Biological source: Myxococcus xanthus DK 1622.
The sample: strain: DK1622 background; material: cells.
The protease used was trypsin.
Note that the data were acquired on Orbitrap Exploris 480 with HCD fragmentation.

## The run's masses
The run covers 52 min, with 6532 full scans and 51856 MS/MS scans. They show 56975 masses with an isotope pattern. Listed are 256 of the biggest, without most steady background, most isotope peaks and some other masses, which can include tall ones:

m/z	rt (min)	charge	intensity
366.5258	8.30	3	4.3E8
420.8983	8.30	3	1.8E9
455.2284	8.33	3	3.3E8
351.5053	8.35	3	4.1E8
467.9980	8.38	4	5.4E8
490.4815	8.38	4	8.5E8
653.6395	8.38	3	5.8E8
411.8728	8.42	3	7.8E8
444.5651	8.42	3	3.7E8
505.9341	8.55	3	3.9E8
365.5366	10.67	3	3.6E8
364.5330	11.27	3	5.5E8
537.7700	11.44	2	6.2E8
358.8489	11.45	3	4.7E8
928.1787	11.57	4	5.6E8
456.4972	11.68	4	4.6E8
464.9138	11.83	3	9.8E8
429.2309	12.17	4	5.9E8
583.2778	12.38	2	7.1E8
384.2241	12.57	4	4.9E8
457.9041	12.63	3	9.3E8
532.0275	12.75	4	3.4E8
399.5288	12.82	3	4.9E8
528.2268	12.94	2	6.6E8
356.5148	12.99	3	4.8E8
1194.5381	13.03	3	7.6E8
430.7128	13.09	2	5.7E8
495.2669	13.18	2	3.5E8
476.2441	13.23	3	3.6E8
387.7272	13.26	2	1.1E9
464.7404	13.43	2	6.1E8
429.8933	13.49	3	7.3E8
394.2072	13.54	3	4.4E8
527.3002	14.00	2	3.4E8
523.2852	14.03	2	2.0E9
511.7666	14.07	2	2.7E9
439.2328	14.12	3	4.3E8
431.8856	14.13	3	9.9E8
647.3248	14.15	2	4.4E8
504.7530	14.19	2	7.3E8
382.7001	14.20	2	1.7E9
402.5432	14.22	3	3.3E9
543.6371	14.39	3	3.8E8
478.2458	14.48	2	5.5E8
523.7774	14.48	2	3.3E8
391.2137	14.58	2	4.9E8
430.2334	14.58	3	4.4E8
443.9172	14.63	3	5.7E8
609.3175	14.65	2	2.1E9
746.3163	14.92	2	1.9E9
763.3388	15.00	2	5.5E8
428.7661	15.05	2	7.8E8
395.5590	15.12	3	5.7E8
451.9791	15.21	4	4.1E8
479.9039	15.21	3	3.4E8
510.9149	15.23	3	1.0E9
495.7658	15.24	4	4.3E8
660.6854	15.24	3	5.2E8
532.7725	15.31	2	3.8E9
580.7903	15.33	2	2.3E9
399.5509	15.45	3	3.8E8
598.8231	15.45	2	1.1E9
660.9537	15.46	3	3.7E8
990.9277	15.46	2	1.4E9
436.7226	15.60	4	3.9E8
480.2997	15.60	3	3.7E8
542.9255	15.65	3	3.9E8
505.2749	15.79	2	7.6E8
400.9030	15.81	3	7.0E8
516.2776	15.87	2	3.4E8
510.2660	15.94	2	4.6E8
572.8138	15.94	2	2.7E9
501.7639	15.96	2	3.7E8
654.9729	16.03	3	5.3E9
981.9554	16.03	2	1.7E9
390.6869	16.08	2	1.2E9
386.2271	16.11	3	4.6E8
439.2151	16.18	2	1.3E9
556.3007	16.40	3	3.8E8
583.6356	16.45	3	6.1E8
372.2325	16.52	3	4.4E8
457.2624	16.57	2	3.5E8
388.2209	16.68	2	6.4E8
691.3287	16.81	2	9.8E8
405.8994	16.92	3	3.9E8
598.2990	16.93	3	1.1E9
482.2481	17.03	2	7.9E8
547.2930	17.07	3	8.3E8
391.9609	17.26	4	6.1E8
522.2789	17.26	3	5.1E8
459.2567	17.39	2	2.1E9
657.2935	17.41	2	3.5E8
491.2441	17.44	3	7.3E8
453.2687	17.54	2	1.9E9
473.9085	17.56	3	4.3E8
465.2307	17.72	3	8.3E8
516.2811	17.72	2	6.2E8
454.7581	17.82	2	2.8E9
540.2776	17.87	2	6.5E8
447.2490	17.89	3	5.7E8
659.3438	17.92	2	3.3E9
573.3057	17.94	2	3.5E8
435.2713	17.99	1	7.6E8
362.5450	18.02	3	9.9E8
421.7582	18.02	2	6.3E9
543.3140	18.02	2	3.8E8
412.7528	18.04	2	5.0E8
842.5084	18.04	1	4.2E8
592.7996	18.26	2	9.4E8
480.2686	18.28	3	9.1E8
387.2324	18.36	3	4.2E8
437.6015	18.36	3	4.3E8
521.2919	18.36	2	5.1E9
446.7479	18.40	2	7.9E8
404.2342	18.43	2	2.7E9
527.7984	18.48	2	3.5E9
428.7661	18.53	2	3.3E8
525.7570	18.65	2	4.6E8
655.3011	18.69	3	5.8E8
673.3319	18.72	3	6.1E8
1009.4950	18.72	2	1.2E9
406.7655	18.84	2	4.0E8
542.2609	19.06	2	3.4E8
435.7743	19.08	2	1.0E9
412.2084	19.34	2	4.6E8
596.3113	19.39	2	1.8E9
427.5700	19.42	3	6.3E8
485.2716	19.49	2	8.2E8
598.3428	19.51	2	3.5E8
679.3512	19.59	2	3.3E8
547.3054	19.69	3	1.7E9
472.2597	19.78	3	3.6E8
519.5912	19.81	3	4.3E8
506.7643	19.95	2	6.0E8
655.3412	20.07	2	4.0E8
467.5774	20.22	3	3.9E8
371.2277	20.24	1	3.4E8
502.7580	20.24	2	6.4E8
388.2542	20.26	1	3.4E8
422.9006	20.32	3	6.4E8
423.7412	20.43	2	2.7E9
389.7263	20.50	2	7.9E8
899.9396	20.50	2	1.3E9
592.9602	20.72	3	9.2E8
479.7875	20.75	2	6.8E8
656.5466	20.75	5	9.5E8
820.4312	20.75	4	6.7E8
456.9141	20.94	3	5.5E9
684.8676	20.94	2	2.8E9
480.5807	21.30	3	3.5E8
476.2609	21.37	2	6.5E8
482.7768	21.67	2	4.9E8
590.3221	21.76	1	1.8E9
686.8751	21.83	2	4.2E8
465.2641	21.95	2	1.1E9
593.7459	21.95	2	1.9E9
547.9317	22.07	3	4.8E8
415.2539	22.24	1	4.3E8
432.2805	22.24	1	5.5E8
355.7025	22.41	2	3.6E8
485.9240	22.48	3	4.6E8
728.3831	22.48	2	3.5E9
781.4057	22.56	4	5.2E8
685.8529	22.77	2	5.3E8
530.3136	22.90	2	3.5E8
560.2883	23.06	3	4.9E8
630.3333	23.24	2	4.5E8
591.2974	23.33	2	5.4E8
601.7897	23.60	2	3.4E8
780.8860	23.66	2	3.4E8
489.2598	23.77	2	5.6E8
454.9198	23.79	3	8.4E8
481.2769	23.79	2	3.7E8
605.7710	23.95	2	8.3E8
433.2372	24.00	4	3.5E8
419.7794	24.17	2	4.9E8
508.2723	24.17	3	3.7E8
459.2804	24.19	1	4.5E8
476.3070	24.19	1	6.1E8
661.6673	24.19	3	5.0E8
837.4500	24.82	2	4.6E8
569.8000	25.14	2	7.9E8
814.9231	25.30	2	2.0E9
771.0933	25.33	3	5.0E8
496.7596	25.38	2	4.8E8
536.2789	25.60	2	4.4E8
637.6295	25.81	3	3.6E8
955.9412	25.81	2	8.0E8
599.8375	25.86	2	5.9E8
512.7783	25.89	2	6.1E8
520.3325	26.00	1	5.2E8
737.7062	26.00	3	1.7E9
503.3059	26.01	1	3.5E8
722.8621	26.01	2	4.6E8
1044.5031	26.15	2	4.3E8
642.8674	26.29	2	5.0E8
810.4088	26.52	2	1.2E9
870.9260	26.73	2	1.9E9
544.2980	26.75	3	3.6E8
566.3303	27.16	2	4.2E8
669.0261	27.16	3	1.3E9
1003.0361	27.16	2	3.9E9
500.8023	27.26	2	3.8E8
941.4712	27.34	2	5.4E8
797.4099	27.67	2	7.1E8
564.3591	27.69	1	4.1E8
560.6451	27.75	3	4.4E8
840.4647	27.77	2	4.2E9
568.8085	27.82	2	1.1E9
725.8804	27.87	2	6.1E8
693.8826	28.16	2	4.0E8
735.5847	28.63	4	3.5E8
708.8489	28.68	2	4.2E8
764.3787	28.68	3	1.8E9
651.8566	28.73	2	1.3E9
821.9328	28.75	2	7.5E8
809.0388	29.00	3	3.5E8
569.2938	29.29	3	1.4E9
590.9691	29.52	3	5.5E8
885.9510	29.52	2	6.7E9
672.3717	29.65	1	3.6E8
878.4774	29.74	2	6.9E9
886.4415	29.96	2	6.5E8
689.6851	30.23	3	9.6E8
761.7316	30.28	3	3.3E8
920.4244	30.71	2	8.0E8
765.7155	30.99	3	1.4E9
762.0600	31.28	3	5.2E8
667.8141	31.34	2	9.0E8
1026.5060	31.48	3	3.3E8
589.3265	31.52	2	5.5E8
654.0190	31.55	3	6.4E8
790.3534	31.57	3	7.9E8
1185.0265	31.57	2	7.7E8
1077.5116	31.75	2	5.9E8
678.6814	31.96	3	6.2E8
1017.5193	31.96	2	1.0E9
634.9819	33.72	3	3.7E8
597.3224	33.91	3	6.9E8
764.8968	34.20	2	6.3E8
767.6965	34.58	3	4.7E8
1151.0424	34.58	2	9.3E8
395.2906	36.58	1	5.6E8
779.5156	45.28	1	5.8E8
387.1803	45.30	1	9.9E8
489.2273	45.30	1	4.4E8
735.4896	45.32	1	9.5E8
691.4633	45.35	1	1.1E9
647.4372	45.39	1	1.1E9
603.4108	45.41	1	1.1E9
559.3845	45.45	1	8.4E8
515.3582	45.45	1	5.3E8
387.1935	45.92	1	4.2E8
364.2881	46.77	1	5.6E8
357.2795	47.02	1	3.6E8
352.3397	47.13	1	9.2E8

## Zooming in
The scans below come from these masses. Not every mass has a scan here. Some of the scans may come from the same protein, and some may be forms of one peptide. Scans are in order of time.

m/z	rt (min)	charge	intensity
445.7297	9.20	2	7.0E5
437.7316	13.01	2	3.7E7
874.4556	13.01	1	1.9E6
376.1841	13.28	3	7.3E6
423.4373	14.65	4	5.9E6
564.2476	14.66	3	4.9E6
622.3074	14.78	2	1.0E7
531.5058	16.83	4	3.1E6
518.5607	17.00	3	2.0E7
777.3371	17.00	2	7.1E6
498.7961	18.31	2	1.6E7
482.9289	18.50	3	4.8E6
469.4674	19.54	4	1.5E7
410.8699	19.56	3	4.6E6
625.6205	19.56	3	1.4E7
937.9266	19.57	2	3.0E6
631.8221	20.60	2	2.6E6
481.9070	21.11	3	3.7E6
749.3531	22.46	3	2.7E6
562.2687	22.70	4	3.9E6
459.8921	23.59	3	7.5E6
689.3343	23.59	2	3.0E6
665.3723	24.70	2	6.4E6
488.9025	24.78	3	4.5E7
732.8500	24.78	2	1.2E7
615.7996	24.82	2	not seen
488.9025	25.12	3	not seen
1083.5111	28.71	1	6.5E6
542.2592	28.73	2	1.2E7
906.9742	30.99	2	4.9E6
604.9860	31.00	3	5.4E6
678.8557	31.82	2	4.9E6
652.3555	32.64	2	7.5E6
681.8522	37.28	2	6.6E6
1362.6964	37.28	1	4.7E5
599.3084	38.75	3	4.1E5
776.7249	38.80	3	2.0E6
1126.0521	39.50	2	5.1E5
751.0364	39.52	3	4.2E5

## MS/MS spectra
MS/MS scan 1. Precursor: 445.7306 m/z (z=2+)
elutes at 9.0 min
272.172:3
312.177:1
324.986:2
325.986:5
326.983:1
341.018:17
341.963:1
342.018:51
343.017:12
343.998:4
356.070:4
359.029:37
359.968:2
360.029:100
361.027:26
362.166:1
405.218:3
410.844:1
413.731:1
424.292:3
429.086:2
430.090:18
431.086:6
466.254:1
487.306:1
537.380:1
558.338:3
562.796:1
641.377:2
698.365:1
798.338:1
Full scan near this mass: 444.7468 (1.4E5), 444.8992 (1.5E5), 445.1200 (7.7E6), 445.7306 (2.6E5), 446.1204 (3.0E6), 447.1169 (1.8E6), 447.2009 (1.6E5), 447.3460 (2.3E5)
Peak assignments: 413.731 = parent-CH4SO++, 487.306 = y4, 558.338 = y5, 641.377 = y6-CH4SO
Interpretation: ANM(ox)AQAIR
Confidence: 90%
From: 2-oxoisovalerate dehydrogenase complex, E1 component, beta subunit (MXAN_4565, Q1D3P0)

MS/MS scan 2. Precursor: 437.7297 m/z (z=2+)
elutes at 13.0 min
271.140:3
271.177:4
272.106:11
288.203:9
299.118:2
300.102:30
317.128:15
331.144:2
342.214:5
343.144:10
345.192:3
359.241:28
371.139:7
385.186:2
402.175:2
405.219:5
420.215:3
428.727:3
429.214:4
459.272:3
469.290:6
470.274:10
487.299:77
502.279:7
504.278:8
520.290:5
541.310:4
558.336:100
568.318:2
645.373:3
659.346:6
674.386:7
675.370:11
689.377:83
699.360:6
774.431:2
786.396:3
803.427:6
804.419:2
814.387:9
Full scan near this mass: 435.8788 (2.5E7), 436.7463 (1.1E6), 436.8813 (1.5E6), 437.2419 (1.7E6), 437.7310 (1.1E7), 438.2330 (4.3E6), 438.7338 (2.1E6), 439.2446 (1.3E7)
Peak assignments: 271.140 = AQA internal, 271.177 = y2-NH3, 288.203 = y2, 299.118 = b3-H2O, 300.102 = b3-NH3, 317.128 = b3, 331.144 = MAQ internal, 342.214 = y3-NH3, 345.192 = y6++, 359.241 = y3, 371.139 = b4-NH3, 428.727 = parent-H2O++, 429.214 = parent-NH3++, 469.290 = y4-H2O, 470.274 = y4-NH3, 487.299 = y4, 541.310 = y5-NH3, 558.336 = y5, 689.377 = y6, 786.396 = y7-NH3, 803.427 = y7
Interpretation: ANMAQAIR
Confidence: 99%
From: 2-oxoisovalerate dehydrogenase complex, E1 component, beta subunit (MXAN_4565, Q1D3P0)

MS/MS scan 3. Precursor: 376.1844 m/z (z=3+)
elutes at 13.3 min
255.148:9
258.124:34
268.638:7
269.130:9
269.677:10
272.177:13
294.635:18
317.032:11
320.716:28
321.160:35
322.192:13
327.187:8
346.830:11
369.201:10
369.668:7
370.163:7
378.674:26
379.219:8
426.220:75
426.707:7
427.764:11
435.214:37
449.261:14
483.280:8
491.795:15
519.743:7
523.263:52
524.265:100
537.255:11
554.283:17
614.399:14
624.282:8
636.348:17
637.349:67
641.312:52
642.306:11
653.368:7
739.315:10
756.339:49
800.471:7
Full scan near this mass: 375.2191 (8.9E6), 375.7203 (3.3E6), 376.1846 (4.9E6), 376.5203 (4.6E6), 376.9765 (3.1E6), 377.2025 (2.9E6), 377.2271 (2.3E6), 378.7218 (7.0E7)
Peak assignments: 258.124 = b2, 269.130 = y5-NH3++, 321.160 = y6++, 369.201 = y3, 369.668 = y7-H2O++, 370.163 = y7-NH3++, 378.674 = y7++, 426.220 = y4, 435.214 = y8++, 519.743 = y9-NH3++, 537.255 = y5-NH3, 554.283 = y5, 624.282 = y6-NH3, 641.312 = y6, 739.315 = y7-NH3, 756.339 = y7
Interpretation: AWLDSQGGHR
Confidence: 99%
From: Serine/threonine protein kinase (MXAN_7371, Q1CVU5)

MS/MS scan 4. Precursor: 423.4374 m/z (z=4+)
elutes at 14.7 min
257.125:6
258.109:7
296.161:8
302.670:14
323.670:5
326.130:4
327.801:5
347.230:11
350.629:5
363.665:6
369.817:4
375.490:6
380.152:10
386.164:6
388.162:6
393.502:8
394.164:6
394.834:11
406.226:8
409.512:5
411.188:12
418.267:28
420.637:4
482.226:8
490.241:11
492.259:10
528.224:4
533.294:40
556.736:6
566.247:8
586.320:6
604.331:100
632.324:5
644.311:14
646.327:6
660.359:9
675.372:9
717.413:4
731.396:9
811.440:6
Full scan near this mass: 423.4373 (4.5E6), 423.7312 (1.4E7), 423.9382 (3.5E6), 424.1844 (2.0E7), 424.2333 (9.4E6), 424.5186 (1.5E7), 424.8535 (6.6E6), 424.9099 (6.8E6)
Peak assignments: 257.125 = y2, 388.162 = y3, 566.247 = b10++
Interpretation: GSIYHSHSFDATMTH
Confidence: 50%
Lower-ranked matches: another sequence or form - 50%
From: 2-oxoisovalerate dehydrogenase complex, E1 component, beta subunit (MXAN_4565, Q1D3P0), if the peptide is right

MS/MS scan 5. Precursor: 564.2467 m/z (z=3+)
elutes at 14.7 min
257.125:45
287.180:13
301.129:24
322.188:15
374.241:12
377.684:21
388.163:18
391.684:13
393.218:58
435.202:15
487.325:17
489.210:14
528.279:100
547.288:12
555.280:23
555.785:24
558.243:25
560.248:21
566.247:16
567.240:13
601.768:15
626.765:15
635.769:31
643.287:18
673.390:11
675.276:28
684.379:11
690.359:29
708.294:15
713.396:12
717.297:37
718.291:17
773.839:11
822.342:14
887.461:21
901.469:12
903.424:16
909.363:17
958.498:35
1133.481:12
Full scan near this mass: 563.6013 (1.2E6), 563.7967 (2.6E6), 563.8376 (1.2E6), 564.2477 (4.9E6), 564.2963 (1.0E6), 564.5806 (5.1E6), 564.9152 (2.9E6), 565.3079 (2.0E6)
Peak assignments: 257.125 = y2, 301.129 = YH internal, 388.163 = y3, 391.684 = b7++, 435.202 = b8++, 489.210 = y4, 558.243 = parent-H2O+++, 560.248 = y5, 566.247 = b10++, 567.240 = y10++, 601.768 = b11++, 626.765 = y11-H2O++, 635.769 = y11++, 643.287 = b12-H2O++, 675.276 = y6, 708.294 = y12-H2O++, 717.297 = y12++, 773.839 = y13++, 822.342 = y7, 909.363 = y8, 1133.481 = y10
Interpretation: GSIYHSHSFDATMTH
Confidence: 99%
From: 2-oxoisovalerate dehydrogenase complex, E1 component, beta subunit (MXAN_4565, Q1D3P0)

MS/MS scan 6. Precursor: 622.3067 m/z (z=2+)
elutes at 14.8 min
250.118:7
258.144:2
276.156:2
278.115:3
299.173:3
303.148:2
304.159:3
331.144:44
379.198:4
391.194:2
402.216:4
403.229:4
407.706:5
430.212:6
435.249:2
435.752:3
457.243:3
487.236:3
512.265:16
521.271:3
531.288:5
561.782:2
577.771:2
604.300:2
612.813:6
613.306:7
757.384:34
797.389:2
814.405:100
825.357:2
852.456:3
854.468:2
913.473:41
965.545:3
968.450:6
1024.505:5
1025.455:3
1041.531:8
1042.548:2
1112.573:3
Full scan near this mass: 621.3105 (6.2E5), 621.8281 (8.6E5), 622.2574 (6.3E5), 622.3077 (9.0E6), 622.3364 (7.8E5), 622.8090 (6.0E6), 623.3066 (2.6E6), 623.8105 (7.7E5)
Peak assignments: 299.173 = AQV internal, 303.148 = a3, 304.159 = y2, 331.144 = b3, 379.198 = y6++, 402.216 = a4, 403.229 = y3, 407.706 = y7++, 430.212 = b4, 457.243 = y8++, 487.236 = b5, 512.265 = y9-H2O++, 521.271 = y9++, 531.288 = y4, 613.306 = parent-H2O++, 757.384 = y6, 814.405 = y7, 913.473 = y8, 1024.505 = y9-NH3, 1041.531 = y9, 1112.573 = y10
Interpretation: MAQVGPEQVER
Confidence: 99%
From: Serine/threonine protein kinase (MXAN_7371, Q1CVU5)

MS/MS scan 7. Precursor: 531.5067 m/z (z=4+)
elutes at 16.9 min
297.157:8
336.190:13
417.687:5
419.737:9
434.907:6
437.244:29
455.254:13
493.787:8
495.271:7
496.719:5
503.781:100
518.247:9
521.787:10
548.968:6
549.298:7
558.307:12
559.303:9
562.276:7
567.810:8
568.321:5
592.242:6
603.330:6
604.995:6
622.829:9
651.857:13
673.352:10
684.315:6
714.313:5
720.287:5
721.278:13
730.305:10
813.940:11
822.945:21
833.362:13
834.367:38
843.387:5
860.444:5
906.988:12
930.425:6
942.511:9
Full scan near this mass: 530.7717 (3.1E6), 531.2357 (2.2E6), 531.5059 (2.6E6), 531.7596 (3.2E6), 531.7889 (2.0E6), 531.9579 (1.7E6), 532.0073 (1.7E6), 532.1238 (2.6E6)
Peak assignments: 437.244 = y8++, 493.787 = y9++, 549.298 = y10-H2O++, 558.307 = y10++, 622.829 = y11++, 673.352 = y12++
Interpretation: MMTPDTTTEELPGGPHRPR
Confidence: 90%
From: Serine/threonine protein kinase (MXAN_7371, Q1CVU5)

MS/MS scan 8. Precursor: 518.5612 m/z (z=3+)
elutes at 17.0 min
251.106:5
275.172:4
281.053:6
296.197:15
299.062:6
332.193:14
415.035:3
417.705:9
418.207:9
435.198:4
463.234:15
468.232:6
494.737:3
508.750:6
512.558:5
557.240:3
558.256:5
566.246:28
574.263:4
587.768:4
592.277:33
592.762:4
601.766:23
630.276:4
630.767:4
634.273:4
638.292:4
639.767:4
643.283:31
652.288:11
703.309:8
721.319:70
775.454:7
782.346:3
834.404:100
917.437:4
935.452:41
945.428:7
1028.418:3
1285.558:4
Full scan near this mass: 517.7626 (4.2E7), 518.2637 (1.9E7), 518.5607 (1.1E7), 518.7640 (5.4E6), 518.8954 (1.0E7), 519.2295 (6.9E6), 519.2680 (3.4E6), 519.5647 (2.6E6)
Compared with scan 5, the neutral mass is about 137.06 Da lighter. The peaks in common include that scan's b8++, b10++ and b11++. Moved by the same mass: that scan's y3 to 251.106 (y2 here).
Peak assignments: 251.106 = y2, 435.198 = b8++, 512.558 = parent-H2O+++, 557.240 = b10-H2O++, 566.246 = b10++, 592.762 = b11-H2O++, 601.766 = b11++, 639.767 = y11-H2O++, 643.283 = b12-H2O++, 652.288 = b12++, 782.346 = b7, 1285.558 = b12-H2O
Interpretation: GSIYHSHSFDATMT
Confidence: 90%
From: 2-oxoisovalerate dehydrogenase complex, E1 component, beta subunit (MXAN_4565, Q1D3P0)

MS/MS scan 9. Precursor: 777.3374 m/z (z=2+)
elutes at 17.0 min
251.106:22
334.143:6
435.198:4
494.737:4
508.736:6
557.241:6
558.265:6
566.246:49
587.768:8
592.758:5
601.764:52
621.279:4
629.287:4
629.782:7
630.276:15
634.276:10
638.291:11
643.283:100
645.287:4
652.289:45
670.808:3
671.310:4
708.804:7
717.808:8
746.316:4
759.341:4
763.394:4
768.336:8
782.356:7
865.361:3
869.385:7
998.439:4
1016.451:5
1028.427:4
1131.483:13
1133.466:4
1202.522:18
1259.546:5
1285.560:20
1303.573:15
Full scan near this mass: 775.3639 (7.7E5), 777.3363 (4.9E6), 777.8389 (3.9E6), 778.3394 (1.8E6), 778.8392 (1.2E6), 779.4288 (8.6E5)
The same neutral mass as scan 8, at another charge and at about the same time. Shared peaks include that scan's b7, b8++, b10++, b11++, b12++ and y2.
Peak assignments: 251.106 = y2, 334.143 = y3-H2O, 435.198 = b8++, 508.736 = b9++, 557.241 = b10-H2O++, 558.265 = b5, 566.246 = b10++, 592.758 = b11-H2O++, 601.764 = b11++, 643.283 = b12-H2O++, 652.289 = b12++, 708.804 = b13-H2O++, 717.808 = b13++, 768.336 = parent-H2O++, 782.356 = b7, 869.385 = b8, 998.439 = b9-H2O, 1016.451 = b9, 1131.483 = b10, 1133.466 = y10, 1202.522 = b11, 1285.560 = b12-H2O, 1303.573 = b12
Interpretation: GSIYHSHSFDATMT
Confidence: 99%
From: 2-oxoisovalerate dehydrogenase complex, E1 component, beta subunit (MXAN_4565, Q1D3P0)

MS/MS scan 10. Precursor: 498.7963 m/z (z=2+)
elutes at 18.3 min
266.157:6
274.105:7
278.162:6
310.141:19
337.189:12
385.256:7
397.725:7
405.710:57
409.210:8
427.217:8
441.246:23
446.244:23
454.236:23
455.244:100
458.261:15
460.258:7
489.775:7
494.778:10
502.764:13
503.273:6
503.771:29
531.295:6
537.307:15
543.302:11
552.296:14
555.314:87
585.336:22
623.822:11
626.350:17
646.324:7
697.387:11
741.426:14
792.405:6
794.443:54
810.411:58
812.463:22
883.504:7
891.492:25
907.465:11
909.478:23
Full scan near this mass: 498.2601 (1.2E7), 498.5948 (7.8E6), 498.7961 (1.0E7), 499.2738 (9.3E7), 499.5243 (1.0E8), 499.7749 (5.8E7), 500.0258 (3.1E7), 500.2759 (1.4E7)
Peak assignments: 385.256 = y3, 585.336 = y5, 741.426 = y7, 812.463 = y8, 883.504 = y9
Interpretation: LAAGVAEPLR
Confidence: 99%
From: Serine/threonine protein kinase (MXAN_7371, Q1CVU5)
Looks chimeric with: KHASLTGDVPPPPAAPPDVK [z=4] - 458.261 = y4, 555.314 = y5, 626.350 = y6, 697.387 = y7, 794.443 = y8, 810.411 = b8, 891.492 = y9, 909.478 = b9

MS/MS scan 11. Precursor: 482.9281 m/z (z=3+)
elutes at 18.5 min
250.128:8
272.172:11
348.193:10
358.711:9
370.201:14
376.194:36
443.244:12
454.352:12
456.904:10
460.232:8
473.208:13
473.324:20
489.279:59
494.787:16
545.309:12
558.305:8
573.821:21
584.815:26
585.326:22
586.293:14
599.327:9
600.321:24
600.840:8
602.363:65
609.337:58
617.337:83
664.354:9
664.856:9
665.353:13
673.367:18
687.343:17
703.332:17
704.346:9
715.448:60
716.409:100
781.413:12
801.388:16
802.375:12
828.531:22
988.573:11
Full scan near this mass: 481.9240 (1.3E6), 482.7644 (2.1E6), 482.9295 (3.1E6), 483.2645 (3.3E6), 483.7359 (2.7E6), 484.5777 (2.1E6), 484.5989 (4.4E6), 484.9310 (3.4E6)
Peak assignments: 599.327 = b12-H2O++, 600.321 = b5
Interpretation: LTHFTVAASSLSGR
Confidence: 55%
Lower-ranked matches: another sequence or form - 45%
From: Serine/threonine protein kinase (MXAN_7371, Q1CVU5), if the peptide is right
Looks chimeric with: TFVQLSGGR [z=2] - 348.193 = b3, 376.194 = y4, 489.279 = y5, 617.337 = y6, 716.409 = y7

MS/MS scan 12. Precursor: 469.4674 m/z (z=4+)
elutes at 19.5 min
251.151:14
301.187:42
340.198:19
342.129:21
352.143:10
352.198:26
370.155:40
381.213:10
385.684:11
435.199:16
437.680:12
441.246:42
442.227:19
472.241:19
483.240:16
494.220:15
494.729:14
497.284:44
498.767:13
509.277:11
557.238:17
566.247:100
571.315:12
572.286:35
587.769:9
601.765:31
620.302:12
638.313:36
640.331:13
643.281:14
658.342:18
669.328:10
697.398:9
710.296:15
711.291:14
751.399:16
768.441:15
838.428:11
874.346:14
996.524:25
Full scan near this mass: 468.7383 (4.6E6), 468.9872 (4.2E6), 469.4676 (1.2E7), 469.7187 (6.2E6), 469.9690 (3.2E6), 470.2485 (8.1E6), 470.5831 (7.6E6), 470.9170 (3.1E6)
Relative to scan 5, this peptide measures about 184.12 Da heavier. Shared peaks include scan 5's b8++, b10++ and b11++. Shifted by that mass: that scan's y2 to 441.246 (y4 here), y3 to 572.286 (y5 here).
Peak assignments: 340.198 = y3, 352.143 = MTH-H2O internal, 352.198 = THI internal, 370.155 = MTH internal, 435.199 = b8++, 441.246 = y4, 483.240 = MTHI internal, 494.729 = y9-H2O++, 557.238 = b10-H2O++, 566.247 = b10++, 572.286 = y5, 601.765 = b11++, 643.281 = b12-H2O++
Interpretation: GSIYHSHSFDATMTHIA
Confidence: 90%
From: 2-oxoisovalerate dehydrogenase complex, E1 component, beta subunit (MXAN_4565, Q1D3P0)

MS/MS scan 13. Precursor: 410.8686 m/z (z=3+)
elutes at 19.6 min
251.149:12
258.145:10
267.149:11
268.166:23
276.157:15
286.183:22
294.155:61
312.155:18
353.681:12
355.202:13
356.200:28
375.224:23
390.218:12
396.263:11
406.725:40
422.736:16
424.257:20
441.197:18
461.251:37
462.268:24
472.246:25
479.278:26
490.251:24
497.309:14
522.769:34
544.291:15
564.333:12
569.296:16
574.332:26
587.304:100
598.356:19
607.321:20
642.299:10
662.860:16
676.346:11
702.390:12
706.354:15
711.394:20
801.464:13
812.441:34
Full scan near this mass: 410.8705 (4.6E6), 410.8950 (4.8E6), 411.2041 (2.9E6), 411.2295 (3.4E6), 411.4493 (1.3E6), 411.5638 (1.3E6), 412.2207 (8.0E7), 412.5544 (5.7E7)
Peak assignments: 356.200 = y6++, 390.218 = y3, 406.725 = y7++, 461.251 = y4, 472.246 = y8++, 522.769 = y9++, 574.332 = y5, 711.394 = y6, 812.441 = y7
Interpretation: DATMTHIAGWK
Confidence: 99%
From: 2-oxoisovalerate dehydrogenase complex, E1 component, beta subunit (MXAN_4565, Q1D3P0)

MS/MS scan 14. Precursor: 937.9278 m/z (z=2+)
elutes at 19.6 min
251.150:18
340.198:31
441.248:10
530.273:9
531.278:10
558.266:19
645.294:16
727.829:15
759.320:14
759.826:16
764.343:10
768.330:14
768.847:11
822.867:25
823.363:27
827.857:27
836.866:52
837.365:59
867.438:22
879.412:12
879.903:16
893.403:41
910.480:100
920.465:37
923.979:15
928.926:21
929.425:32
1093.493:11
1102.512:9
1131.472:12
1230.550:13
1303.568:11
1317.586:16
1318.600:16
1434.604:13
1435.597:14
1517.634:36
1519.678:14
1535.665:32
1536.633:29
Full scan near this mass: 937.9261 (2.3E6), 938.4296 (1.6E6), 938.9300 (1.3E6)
Compared with scan 5, the neutral mass is about 184.12 Da heavier. Moved by the same mass, divided by the ion's charge: that scan's y2 to 441.248 (y4 here), y8 to 1093.493 (y10 here), y10 to 1317.586 (y12 here), y11++ to 727.829 (y13++ here).
Peak assignments: 251.150 = HI internal, 340.198 = y3, 441.248 = y4, 530.273 = a5, 558.266 = b5, 645.294 = b6, 727.829 = y13++, 759.320 = b14-H2O++, 759.826 = b14-H2O++ M+1, 764.343 = b7-H2O, 768.330 = b14++, 827.857 = b15-H2O++, 836.866 = b15++, 837.365 = b15++ M+1, 893.403 = b16++, 928.926 = parent-H2O++, 929.425 = parent-NH3++, 1093.493 = y10, 1131.472 = b10, 1230.550 = y11, 1303.568 = b12, 1317.586 = y12, 1318.600 = y12 M+1, 1434.604 = b13, 1435.597 = b13 M+1, 1517.634 = b14-H2O, 1535.665 = b14
Interpretation: GSIYHSHSFDATMTHIA
Confidence: 99%
From: 2-oxoisovalerate dehydrogenase complex, E1 component, beta subunit (MXAN_4565, Q1D3P0)

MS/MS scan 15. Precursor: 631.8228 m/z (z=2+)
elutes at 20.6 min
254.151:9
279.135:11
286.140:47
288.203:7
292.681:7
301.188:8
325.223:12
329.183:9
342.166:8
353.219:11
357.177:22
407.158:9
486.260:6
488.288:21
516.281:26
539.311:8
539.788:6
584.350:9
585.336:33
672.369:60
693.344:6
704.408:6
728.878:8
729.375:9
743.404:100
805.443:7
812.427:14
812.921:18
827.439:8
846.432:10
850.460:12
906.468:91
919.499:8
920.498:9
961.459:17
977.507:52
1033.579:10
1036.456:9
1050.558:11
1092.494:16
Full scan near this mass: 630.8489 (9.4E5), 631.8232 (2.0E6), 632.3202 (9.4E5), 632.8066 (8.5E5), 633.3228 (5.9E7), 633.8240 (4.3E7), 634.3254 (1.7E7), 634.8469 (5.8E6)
Peak assignments: 286.140 = b3, 288.203 = y2, 329.183 = a4, 357.177 = b4, 488.288 = y4, 585.336 = y5, 672.369 = y6, 743.404 = y7, 906.468 = y8, 977.507 = y9
Interpretation: GDIAYASPEALR
Confidence: 99%
From: Serine/threonine protein kinase (MXAN_7371, Q1CVU5)

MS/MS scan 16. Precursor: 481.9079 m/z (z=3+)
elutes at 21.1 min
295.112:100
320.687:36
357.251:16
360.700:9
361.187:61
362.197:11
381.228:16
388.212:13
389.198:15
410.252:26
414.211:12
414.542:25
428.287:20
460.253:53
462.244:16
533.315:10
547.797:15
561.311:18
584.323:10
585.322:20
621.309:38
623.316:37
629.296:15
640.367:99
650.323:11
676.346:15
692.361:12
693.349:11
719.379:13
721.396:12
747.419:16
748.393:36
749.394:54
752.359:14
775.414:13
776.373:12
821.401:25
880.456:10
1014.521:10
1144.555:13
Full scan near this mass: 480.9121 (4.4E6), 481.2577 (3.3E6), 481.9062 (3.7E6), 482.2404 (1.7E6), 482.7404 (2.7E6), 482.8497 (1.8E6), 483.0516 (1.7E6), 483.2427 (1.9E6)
Peak assignments: 361.187 = y3, 460.253 = y4, 462.244 = b5, 561.311 = b6, 623.316 = y5, 692.361 = b7, 752.359 = y6, 821.401 = b8
Interpretation: GAPHVVMEYVEGR
Confidence: 99%
From: Serine/threonine protein kinase (MXAN_7371, Q1CVU5)

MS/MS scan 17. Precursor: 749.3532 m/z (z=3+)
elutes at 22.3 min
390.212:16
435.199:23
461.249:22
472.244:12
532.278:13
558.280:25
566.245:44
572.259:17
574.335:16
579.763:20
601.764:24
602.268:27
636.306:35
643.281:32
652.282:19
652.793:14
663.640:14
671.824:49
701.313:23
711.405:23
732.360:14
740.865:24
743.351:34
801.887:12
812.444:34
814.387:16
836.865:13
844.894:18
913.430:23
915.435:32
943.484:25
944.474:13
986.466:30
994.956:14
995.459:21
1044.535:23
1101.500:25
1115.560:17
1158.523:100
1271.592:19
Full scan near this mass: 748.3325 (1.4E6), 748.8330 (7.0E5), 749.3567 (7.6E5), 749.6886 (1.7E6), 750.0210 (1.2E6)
Against scan 14, the neutral mass is about 371.20 Da heavier. Recurring here: scan 14's b15++. Shifted by that mass, divided by the ion's charge: that scan's y3 to 711.405 (y6 here), y4 to 812.444 (y7 here), y13++ to 913.430 (y16++ here).
Peak assignments: 390.212 = y3, 435.199 = b8++, 461.249 = y4, 472.244 = y8++, 558.280 = y10++, 566.245 = b10++, 574.335 = y5, 601.764 = b11++, 602.268 = b11++ M+1, 643.281 = b12-H2O++, 652.282 = b12++, 663.640 = y17+++, 711.405 = y6, 743.351 = parent-H2O+++, 812.444 = y7, 836.865 = b15++, 844.894 = y15++, 913.430 = y16++, 943.484 = y8, 994.956 = y17++, 995.459 = y17++ M+1, 1044.535 = y9, 1115.560 = y10
Interpretation: GSIYHSHSFDATMTHIAGWK
Confidence: 99%
From: 2-oxoisovalerate dehydrogenase complex, E1 component, beta subunit (MXAN_4565, Q1D3P0)

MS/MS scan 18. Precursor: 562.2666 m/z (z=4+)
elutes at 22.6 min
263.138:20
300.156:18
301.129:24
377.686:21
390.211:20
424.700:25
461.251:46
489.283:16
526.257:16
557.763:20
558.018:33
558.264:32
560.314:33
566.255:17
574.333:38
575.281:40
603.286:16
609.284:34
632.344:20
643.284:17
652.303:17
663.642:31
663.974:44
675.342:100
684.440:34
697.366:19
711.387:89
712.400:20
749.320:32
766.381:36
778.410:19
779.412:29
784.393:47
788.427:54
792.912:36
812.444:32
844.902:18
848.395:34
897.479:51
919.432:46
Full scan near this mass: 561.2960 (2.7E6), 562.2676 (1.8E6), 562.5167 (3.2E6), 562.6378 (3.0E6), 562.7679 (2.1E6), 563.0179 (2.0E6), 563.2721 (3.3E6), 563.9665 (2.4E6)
Same neutral mass as scan 17, in a different charge state and at about the same time. Shared peaks include scan 17's b10++, y3, y4, y5, y7, y15++ and y17+++.
Peak assignments: 390.211 = y3, 461.251 = y4, 557.763 = parent-H2O++++, 558.018 = parent-NH3++++, 558.264 = b5, 566.255 = b10++, 574.333 = y5, 609.284 = y16+++, 643.284 = b12-H2O++, 663.642 = y17+++, 663.974 = y17+++ M+1, 711.387 = y6, 812.444 = y7, 844.902 = y15++
Interpretation: GSIYHSHSFDATMTHIAGWK
Confidence: 90%
From: 2-oxoisovalerate dehydrogenase complex, E1 component, beta subunit (MXAN_4565, Q1D3P0)
Looks chimeric with: RGPIDTGSLLDANTVR [z=3] - 560.314 = y5, 675.342 = y6, 697.366 = b7, 784.393 = b8, 788.427 = y7, 897.479 = b9

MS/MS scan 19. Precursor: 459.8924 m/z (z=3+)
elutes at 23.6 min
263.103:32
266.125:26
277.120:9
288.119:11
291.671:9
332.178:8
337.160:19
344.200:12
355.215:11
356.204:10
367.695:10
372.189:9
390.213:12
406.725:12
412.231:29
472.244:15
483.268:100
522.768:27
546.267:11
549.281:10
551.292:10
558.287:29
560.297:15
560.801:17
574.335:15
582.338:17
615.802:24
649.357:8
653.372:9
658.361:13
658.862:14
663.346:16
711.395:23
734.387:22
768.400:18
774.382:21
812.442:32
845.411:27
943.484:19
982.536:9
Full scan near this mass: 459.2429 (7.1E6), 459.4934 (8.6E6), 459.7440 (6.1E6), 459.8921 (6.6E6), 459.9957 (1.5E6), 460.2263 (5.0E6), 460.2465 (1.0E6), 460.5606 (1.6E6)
Against scan 13, this peptide measures about 147.07 Da heavier. The peaks in common include scan 13's y3, y5, y6, y6++, y7, y7++, y8++ and y9++.
Peak assignments: 263.103 = b2, 288.119 = DAT internal, 356.204 = y6++, 390.213 = y3, 406.725 = y7++, 472.244 = y8++, 522.768 = y9++, 549.281 = y10-H2O++, 558.287 = y10++, 574.335 = y5, 615.802 = y11++, 711.395 = y6, 812.442 = y7, 943.484 = y8
Interpretation: FDATMTHIAGWK
Confidence: 99%
From: 2-oxoisovalerate dehydrogenase complex, E1 component, beta subunit (MXAN_4565, Q1D3P0)

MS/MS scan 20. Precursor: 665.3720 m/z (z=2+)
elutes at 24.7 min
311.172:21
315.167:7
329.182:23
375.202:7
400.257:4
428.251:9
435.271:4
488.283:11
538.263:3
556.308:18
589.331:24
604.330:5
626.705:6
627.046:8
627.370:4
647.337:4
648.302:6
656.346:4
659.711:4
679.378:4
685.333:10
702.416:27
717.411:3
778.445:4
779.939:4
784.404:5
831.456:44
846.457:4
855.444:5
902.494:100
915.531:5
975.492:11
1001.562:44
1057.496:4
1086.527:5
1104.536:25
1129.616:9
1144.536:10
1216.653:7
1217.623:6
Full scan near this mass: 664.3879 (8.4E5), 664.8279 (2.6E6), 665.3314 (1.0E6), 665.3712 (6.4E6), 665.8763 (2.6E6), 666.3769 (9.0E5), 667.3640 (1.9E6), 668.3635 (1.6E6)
Peak assignments: 311.172 = b3-H2O, 315.167 = SQV internal, 329.182 = b3, 375.202 = y3, 400.257 = a4, 428.251 = b4, 488.283 = y4, 556.308 = y10-H2O++, 589.331 = y5, 702.416 = y6, 831.456 = y7, 902.494 = y8, 1001.562 = y9, 1129.616 = y10, 1216.653 = y11
Interpretation: LSQVAELTLEAR
Confidence: 99%
From: Serine/threonine protein kinase (MXAN_7371, Q1CVU5)
Looks chimeric with: LIEEELSELQK [z=2] - 604.330 = y5, 717.411 = y6, 846.457 = y7, 1104.536 = y9, 1217.623 = y10

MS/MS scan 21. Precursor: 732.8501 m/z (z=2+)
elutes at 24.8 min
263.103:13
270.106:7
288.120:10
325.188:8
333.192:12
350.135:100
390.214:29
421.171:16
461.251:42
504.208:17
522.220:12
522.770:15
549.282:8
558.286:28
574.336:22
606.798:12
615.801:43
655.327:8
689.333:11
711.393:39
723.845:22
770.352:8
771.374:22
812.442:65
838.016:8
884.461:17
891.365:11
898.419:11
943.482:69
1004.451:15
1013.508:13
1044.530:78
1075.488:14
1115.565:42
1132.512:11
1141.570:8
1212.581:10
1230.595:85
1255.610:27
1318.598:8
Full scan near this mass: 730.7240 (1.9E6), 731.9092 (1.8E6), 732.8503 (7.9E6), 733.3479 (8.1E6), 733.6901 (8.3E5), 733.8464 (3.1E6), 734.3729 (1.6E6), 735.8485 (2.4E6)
Against scan 19, this peptide measures about 87.03 Da heavier. Recurring here: scan 19's y3, y5, y6, y7, y8, y9++, y10++ and y11++. Moved by the same mass: scan 19's b2 to 350.135 (b3 here).
Peak assignments: 263.103 = FD internal, 270.106 = DAT-H2O internal, 288.120 = DAT internal, 333.192 = y2, 350.135 = b3, 390.214 = y3, 421.171 = b4, 461.251 = y4, 504.208 = b5-H2O, 522.220 = b5, 522.770 = y9++, 549.282 = y10-H2O++, 558.286 = y10++, 574.336 = y5, 606.798 = y11-H2O++, 615.801 = y11++, 689.333 = y12++, 711.393 = y6, 723.845 = parent-H2O++, 812.442 = y7, 891.365 = b8, 943.482 = y8, 1004.451 = b9, 1044.530 = y9, 1075.488 = b10, 1115.565 = y10, 1132.512 = b11, 1212.581 = y11-H2O, 1230.595 = y11, 1318.598 = b12
Interpretation: SFDATMTHIAGWK
Confidence: 99%
From: 2-oxoisovalerate dehydrogenase complex, E1 component, beta subunit (MXAN_4565, Q1D3P0)

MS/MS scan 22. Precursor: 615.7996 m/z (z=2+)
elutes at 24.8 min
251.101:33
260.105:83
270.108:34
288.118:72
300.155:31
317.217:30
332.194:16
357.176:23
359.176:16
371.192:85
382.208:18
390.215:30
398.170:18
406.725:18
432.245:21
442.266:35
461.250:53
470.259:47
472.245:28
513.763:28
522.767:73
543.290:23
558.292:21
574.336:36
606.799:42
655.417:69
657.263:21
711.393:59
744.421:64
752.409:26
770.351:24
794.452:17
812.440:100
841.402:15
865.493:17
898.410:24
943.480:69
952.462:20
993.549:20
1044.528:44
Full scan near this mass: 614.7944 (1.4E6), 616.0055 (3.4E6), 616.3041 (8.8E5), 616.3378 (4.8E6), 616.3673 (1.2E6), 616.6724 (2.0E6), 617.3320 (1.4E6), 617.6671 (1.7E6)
Same neutral mass as scan 13, at another charge, but 5 min later. Shared peaks include that scan's y3, y4, y5, y6, y7, y7++, y8++ and y9++.
Peak assignments: 270.108 = b3-H2O, 288.118 = b3, 390.215 = y3, 406.725 = y7++, 461.250 = y4, 472.245 = y8++, 513.763 = y9-H2O++, 522.767 = y9++, 558.292 = y10++, 574.336 = y5, 606.799 = parent-H2O++, 657.263 = b6, 711.393 = y6, 770.351 = b7, 812.440 = y7, 898.410 = b9, 943.480 = y8, 1044.528 = y9
Interpretation: DATMTHIAGWK
Confidence: 99%
From: 2-oxoisovalerate dehydrogenase complex, E1 component, beta subunit (MXAN_4565, Q1D3P0)

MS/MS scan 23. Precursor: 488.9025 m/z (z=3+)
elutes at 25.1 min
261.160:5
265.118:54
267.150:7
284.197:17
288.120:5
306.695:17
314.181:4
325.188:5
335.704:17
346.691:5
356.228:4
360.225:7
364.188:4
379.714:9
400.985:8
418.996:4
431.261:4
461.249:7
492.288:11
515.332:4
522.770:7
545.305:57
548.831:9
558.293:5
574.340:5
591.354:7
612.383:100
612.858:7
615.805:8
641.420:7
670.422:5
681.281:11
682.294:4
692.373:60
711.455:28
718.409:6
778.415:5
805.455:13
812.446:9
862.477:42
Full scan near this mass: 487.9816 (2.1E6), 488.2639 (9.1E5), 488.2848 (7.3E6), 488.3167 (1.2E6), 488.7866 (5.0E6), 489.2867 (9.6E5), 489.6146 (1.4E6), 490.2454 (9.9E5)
The same neutral mass as scan 21, at another charge and at about the same time. Recurring here: scan 21's y4, y5, y7, y9++, y10++ and y11++.
Peak assignments: 461.249 = y4, 522.770 = y9++, 558.293 = y10++, 574.340 = y5, 615.805 = y11++, 812.446 = y7
Interpretation: SFDATMTHIAGWK
Confidence: 90%
From: 2-oxoisovalerate dehydrogenase complex, E1 component, beta subunit (MXAN_4565, Q1D3P0)

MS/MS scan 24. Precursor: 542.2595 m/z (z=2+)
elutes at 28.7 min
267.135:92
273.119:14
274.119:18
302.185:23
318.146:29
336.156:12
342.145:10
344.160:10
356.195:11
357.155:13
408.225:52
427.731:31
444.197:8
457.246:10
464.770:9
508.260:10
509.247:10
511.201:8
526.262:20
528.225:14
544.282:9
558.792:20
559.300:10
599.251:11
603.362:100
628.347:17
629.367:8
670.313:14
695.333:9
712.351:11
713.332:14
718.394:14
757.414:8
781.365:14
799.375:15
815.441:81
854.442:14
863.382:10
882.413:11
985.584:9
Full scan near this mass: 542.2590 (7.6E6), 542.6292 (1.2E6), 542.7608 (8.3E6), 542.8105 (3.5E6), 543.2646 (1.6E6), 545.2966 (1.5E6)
Peak assignments: 267.135 = y2, 273.119 = GNT internal, 336.156 = y3-H2O, 356.195 = b4, 457.246 = b5, 526.262 = b6-H2O, 544.282 = b6, 712.351 = b7-H2O, 713.332 = b7-NH3, 799.375 = b8-H2O
Interpretation: LAGNTSWSTF
Confidence: 85%
Lower-ranked matches: another sequence or form - 15%
From: 2-oxoisovalerate dehydrogenase complex, E1 component, beta subunit (MXAN_4565, Q1D3P0)

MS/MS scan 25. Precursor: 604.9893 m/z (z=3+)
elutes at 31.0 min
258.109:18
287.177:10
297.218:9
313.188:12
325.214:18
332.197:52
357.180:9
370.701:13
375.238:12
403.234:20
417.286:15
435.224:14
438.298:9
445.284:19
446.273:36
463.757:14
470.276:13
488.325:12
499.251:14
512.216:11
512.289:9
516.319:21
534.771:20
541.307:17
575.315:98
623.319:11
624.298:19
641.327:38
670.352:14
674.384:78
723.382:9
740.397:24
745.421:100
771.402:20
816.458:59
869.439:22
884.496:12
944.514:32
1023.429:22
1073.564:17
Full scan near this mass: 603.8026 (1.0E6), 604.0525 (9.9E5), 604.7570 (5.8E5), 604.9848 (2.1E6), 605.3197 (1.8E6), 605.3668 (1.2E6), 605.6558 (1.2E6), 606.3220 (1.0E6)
Peak assignments: 258.109 = QE internal, 313.188 = b3, 357.180 = QEV internal, 375.238 = y3, 446.273 = y4, 463.757 = y9-H2O++, 512.289 = b5, 575.315 = y5, 623.319 = b6-H2O, 624.298 = b6-NH3, 641.327 = b6, 674.384 = y6, 740.397 = b7, 745.421 = y7, 816.458 = y8, 869.439 = b8, 944.514 = y9, 1073.564 = y10
Interpretation: QAIAQEVEQAAVEATVR
Confidence: 99%
From: Serine/threonine protein kinase (MXAN_7371, Q1CVU5)

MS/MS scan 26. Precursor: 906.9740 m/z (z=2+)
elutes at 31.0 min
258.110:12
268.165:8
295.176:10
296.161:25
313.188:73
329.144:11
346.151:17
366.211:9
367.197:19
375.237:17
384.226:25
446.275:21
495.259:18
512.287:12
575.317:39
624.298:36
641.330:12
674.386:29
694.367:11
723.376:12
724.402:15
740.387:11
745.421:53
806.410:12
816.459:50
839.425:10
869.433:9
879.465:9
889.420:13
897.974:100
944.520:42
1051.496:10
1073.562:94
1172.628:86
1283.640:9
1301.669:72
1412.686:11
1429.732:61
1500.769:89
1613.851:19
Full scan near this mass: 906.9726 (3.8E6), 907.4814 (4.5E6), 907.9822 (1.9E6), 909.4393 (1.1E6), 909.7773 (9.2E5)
Same neutral mass as scan 25, in a different charge state and at about the same time. The peaks in common include that scan's y3, y4, y5, y6, y7, y8, y9 and y10.
Peak assignments: 258.110 = QE internal, 295.176 = b3-H2O, 296.161 = b3-NH3, 313.188 = b3, 329.144 = AQE internal, 366.211 = b4-H2O, 367.197 = b4-NH3, 375.237 = y3, 384.226 = b4, 446.275 = y4, 495.259 = b5-NH3, 512.287 = b5, 575.317 = y5, 624.298 = b6-NH3, 641.330 = b6, 674.386 = y6, 723.376 = b7-NH3, 740.387 = b7, 745.421 = y7, 816.459 = y8, 869.433 = b8, 897.974 = parent-H2O++, 944.520 = y9, 1073.562 = y10, 1172.628 = y11, 1301.669 = y12, 1429.732 = y13, 1500.769 = y14, 1613.851 = y15
Interpretation: QAIAQEVEQAAVEATVR
Confidence: 99%
From: Serine/threonine protein kinase (MXAN_7371, Q1CVU5)

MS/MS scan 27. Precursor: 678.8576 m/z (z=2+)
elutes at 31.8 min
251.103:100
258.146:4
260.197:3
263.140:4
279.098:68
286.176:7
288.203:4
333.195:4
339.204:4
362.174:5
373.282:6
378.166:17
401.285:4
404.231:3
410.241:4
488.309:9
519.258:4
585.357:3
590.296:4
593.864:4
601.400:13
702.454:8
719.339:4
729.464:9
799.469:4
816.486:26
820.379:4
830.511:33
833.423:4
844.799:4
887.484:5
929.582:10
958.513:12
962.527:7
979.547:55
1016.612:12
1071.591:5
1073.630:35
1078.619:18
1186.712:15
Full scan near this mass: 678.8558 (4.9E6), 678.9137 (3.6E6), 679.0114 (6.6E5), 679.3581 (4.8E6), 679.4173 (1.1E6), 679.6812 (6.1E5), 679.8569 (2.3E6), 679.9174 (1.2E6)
Peak assignments: 251.103 = a2, 260.197 = y2, 263.140 = YV internal, 279.098 = b2, 373.282 = y3, 378.166 = b3, 488.309 = y4, 816.486 = y7, 962.527 = y8-NH3, 979.547 = y8, 1078.619 = y9
Interpretation: DYVYNTIDLLK
Confidence: 99%
From: 2-oxoisovalerate dehydrogenase complex, E1 component, beta subunit (MXAN_4565, Q1D3P0)

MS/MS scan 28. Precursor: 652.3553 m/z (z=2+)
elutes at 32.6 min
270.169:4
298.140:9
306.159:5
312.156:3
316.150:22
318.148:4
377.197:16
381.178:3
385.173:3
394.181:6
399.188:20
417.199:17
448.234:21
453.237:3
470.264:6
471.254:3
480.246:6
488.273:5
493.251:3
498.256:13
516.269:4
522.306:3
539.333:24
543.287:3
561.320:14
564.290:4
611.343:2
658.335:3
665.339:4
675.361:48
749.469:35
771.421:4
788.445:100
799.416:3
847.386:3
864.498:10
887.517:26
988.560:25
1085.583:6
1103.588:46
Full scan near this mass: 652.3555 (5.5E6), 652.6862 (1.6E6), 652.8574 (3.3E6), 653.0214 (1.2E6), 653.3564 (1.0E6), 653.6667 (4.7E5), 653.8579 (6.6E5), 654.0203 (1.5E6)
Peak assignments: 298.140 = b3-H2O, 306.159 = y2, 316.150 = b3, 377.197 = y3, 399.188 = b4-H2O, 417.199 = b4, 448.234 = y4, 488.273 = a5, 498.256 = b5-H2O, 516.269 = b5, 543.287 = y10-H2O++, 561.320 = y5, 611.343 = b6-H2O, 658.335 = y6-NH3, 675.361 = y6, 771.421 = y7-NH3, 788.445 = y7, 887.517 = y8, 988.560 = y9, 1085.583 = y10-H2O, 1103.588 = y10
Interpretation: SLDTVLNLAAMR
Confidence: 99%
From: Serine/threonine protein kinase (MXAN_7371, Q1CVU5)
Looks chimeric with: VM(ox)FVATANQLDPIPGPLR [z=3] - 394.181 = b3, 493.251 = b4, 539.333 = y5, 749.469 = y7, 864.498 = y8

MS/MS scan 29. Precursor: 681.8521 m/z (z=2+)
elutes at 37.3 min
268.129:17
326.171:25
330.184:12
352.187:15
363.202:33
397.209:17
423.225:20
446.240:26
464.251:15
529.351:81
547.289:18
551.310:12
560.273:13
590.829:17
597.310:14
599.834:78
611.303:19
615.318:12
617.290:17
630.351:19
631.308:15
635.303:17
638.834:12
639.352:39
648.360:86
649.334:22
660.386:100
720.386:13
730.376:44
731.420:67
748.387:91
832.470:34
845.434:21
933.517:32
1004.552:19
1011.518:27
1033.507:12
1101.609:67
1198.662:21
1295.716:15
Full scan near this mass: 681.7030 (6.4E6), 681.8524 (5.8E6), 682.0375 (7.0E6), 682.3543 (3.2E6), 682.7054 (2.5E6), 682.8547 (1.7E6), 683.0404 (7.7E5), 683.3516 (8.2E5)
Peak assignments: 330.184 = b3, 352.187 = y3, 423.225 = y4, 597.310 = b6-H2O, 615.318 = b6, 730.376 = y7-H2O, 748.387 = y7, 1011.518 = b10
Interpretation: VVMPSTPLDAYGL
Confidence: 90%
From: 2-oxoisovalerate dehydrogenase complex, E1 component, beta subunit (MXAN_4565, Q1D3P0)

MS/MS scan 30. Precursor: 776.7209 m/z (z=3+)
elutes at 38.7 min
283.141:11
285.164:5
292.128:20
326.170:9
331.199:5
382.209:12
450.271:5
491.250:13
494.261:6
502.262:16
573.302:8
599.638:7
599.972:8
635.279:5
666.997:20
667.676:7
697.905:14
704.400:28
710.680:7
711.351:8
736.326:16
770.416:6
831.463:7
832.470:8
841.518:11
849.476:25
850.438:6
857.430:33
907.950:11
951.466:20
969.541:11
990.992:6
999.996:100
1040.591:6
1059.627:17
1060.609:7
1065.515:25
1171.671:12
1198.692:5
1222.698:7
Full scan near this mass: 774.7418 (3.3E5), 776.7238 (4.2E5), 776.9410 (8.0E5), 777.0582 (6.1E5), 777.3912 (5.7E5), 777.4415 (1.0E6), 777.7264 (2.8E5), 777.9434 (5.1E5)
Peak assignments: 292.128 = AYG internal, 635.279 = y5, 666.997 = y18+++, 710.680 = y19+++, 736.326 = y6, 857.430 = y15++, 907.950 = y16++, 951.466 = y17++, 990.992 = y18-H2O++, 999.996 = y18++, 1065.515 = y19++
Interpretation: VVMPSTPLDAYGLLITAC(cam)QEK and a sodium ion in place of a proton (+21.982 Da), position not fixed by the fragments
Confidence: 40%
Lower-ranked matches: another sequence or form - 60%
From: 2-oxoisovalerate dehydrogenase complex, E1 component, beta subunit (MXAN_4565, Q1D3P0), if the peptide is right

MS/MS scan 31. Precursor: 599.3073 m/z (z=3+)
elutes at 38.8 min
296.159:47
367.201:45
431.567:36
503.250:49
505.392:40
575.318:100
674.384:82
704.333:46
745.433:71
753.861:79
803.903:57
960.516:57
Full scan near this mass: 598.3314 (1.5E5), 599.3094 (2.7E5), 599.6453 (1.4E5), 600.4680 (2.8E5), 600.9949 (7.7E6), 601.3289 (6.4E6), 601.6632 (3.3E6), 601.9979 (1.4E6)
Against scan 26, the neutral mass is about 17.03 Da lighter. Shared peaks include scan 26's y5, y6 and y7. Shifted by that mass: scan 26's b3 to 296.159, b4 to 367.201.
Peak assignments: 296.159 = b3, 367.201 = b4, 575.318 = y5, 674.384 = y6, 745.433 = y7
Interpretation: (pyro)-QAIAQEVEQAAVEATVR
Confidence: 90%
From: Serine/threonine protein kinase (MXAN_7371, Q1CVU5)

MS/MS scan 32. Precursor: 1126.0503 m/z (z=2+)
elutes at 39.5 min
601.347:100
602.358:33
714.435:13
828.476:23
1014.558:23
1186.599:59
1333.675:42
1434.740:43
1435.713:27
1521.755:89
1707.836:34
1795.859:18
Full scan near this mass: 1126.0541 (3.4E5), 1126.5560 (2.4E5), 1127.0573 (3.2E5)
Peak assignments: 601.347 = y5, 714.435 = y6, 828.476 = y7, 1014.558 = y8, 1186.599 = y10, 1333.675 = y11, 1521.755 = y13, 1707.836 = y14
Interpretation: LAGNTSWSTFGDWNLPMVVR
Confidence: 90%
From: 2-oxoisovalerate dehydrogenase complex, E1 component, beta subunit (MXAN_4565, Q1D3P0)

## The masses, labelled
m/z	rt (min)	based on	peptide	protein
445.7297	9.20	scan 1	ANM(ox)AQAIR	2-oxoisovalerate dehydrogenase complex, E1 component, beta subunit (Q1D3P0)
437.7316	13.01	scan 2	ANMAQAIR	2-oxoisovalerate dehydrogenase complex, E1 component, beta subunit (Q1D3P0)
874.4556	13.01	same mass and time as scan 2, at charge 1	ANMAQAIR	2-oxoisovalerate dehydrogenase complex, E1 component, beta subunit (Q1D3P0)
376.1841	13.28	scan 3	AWLDSQGGHR	Serine/threonine protein kinase (Q1CVU5)
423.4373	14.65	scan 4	GSIYHSHSFDATMTH (uncertain)	2-oxoisovalerate dehydrogenase complex, E1 component, beta subunit (Q1D3P0), if the peptide is right
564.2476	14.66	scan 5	GSIYHSHSFDATMTH	2-oxoisovalerate dehydrogenase complex, E1 component, beta subunit (Q1D3P0)
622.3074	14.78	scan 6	MAQVGPEQVER	Serine/threonine protein kinase (Q1CVU5)
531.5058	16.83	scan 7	MMTPDTTTEELPGGPHRPR	Serine/threonine protein kinase (Q1CVU5)
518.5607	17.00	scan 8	GSIYHSHSFDATMT	2-oxoisovalerate dehydrogenase complex, E1 component, beta subunit (Q1D3P0)
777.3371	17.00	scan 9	GSIYHSHSFDATMT	2-oxoisovalerate dehydrogenase complex, E1 component, beta subunit (Q1D3P0)
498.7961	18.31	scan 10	LAAGVAEPLR	Serine/threonine protein kinase (Q1CVU5)
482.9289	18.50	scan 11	LTHFTVAASSLSGR (uncertain)	Serine/threonine protein kinase (Q1CVU5), if the peptide is right
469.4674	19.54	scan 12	GSIYHSHSFDATMTHIA	2-oxoisovalerate dehydrogenase complex, E1 component, beta subunit (Q1D3P0)
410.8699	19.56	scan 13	DATMTHIAGWK	2-oxoisovalerate dehydrogenase complex, E1 component, beta subunit (Q1D3P0)
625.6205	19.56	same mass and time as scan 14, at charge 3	GSIYHSHSFDATMTHIA	2-oxoisovalerate dehydrogenase complex, E1 component, beta subunit (Q1D3P0)
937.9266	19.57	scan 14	GSIYHSHSFDATMTHIA	2-oxoisovalerate dehydrogenase complex, E1 component, beta subunit (Q1D3P0)
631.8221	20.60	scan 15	GDIAYASPEALR	Serine/threonine protein kinase (Q1CVU5)
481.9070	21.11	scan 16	GAPHVVMEYVEGR	Serine/threonine protein kinase (Q1CVU5)
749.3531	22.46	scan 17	GSIYHSHSFDATMTHIAGWK	2-oxoisovalerate dehydrogenase complex, E1 component, beta subunit (Q1D3P0)
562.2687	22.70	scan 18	GSIYHSHSFDATMTHIAGWK	2-oxoisovalerate dehydrogenase complex, E1 component, beta subunit (Q1D3P0)
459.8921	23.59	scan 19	FDATMTHIAGWK	2-oxoisovalerate dehydrogenase complex, E1 component, beta subunit (Q1D3P0)
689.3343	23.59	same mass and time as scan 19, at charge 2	FDATMTHIAGWK	2-oxoisovalerate dehydrogenase complex, E1 component, beta subunit (Q1D3P0)
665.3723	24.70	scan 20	LSQVAELTLEAR	Serine/threonine protein kinase (Q1CVU5)
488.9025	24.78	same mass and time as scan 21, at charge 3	SFDATMTHIAGWK	2-oxoisovalerate dehydrogenase complex, E1 component, beta subunit (Q1D3P0)
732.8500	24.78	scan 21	SFDATMTHIAGWK	2-oxoisovalerate dehydrogenase complex, E1 component, beta subunit (Q1D3P0)
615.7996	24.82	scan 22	DATMTHIAGWK	2-oxoisovalerate dehydrogenase complex, E1 component, beta subunit (Q1D3P0)
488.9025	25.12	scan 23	SFDATMTHIAGWK	2-oxoisovalerate dehydrogenase complex, E1 component, beta subunit (Q1D3P0)
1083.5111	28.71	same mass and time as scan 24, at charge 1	LAGNTSWSTF	2-oxoisovalerate dehydrogenase complex, E1 component, beta subunit (Q1D3P0)
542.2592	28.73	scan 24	LAGNTSWSTF	2-oxoisovalerate dehydrogenase complex, E1 component, beta subunit (Q1D3P0)
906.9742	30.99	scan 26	QAIAQEVEQAAVEATVR	Serine/threonine protein kinase (Q1CVU5)
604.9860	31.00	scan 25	QAIAQEVEQAAVEATVR	Serine/threonine protein kinase (Q1CVU5)
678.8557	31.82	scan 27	DYVYNTIDLLK	2-oxoisovalerate dehydrogenase complex, E1 component, beta subunit (Q1D3P0)
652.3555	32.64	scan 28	SLDTVLNLAAMR	Serine/threonine protein kinase (Q1CVU5)
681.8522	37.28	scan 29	VVMPSTPLDAYGL	2-oxoisovalerate dehydrogenase complex, E1 component, beta subunit (Q1D3P0)
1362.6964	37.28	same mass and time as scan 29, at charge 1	VVMPSTPLDAYGL	2-oxoisovalerate dehydrogenase complex, E1 component, beta subunit (Q1D3P0)
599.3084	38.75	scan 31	(pyro)-QAIAQEVEQAAVEATVR	Serine/threonine protein kinase (Q1CVU5)
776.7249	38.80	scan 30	VVMPSTPLDAYGLLITAC(cam)QEK with a sodium ion in place of a proton (+21.982 Da) (unlocalised) (only a guess)	2-oxoisovalerate dehydrogenase complex, E1 component, beta subunit (Q1D3P0), if the peptide is right
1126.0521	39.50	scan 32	LAGNTSWSTFGDWNLPMVVR	2-oxoisovalerate dehydrogenase complex, E1 component, beta subunit (Q1D3P0)
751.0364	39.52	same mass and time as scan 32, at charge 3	LAGNTSWSTFGDWNLPMVVR	2-oxoisovalerate dehydrogenase complex, E1 component, beta subunit (Q1D3P0)

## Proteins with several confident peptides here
- Scans 1, 2, 5, 8, 9, 12, 13, 14, 17, 18, 19, 21, 22, 23, 24, 27, 29 and 32: 12 peptides of 2-oxoisovalerate dehydrogenase complex, E1 component, beta subunit (MXAN_4565, Q1D3P0). These scans cover residues 2-9, 78-108 and 117-149 of its 352 residues. Scans 4 and 30 may belong here too.
- Scans 3, 6, 7, 10, 15, 16, 20, 25, 26, 28 and 31: 9 peptides of Serine/threonine protein kinase (MXAN_7371, Q1CVU5). These scans cover residues 1-19, 102-126, 205-216, 276-296, 323-332, 335-351 and 394-405 of its 458 residues. Scan 11 may belong here too.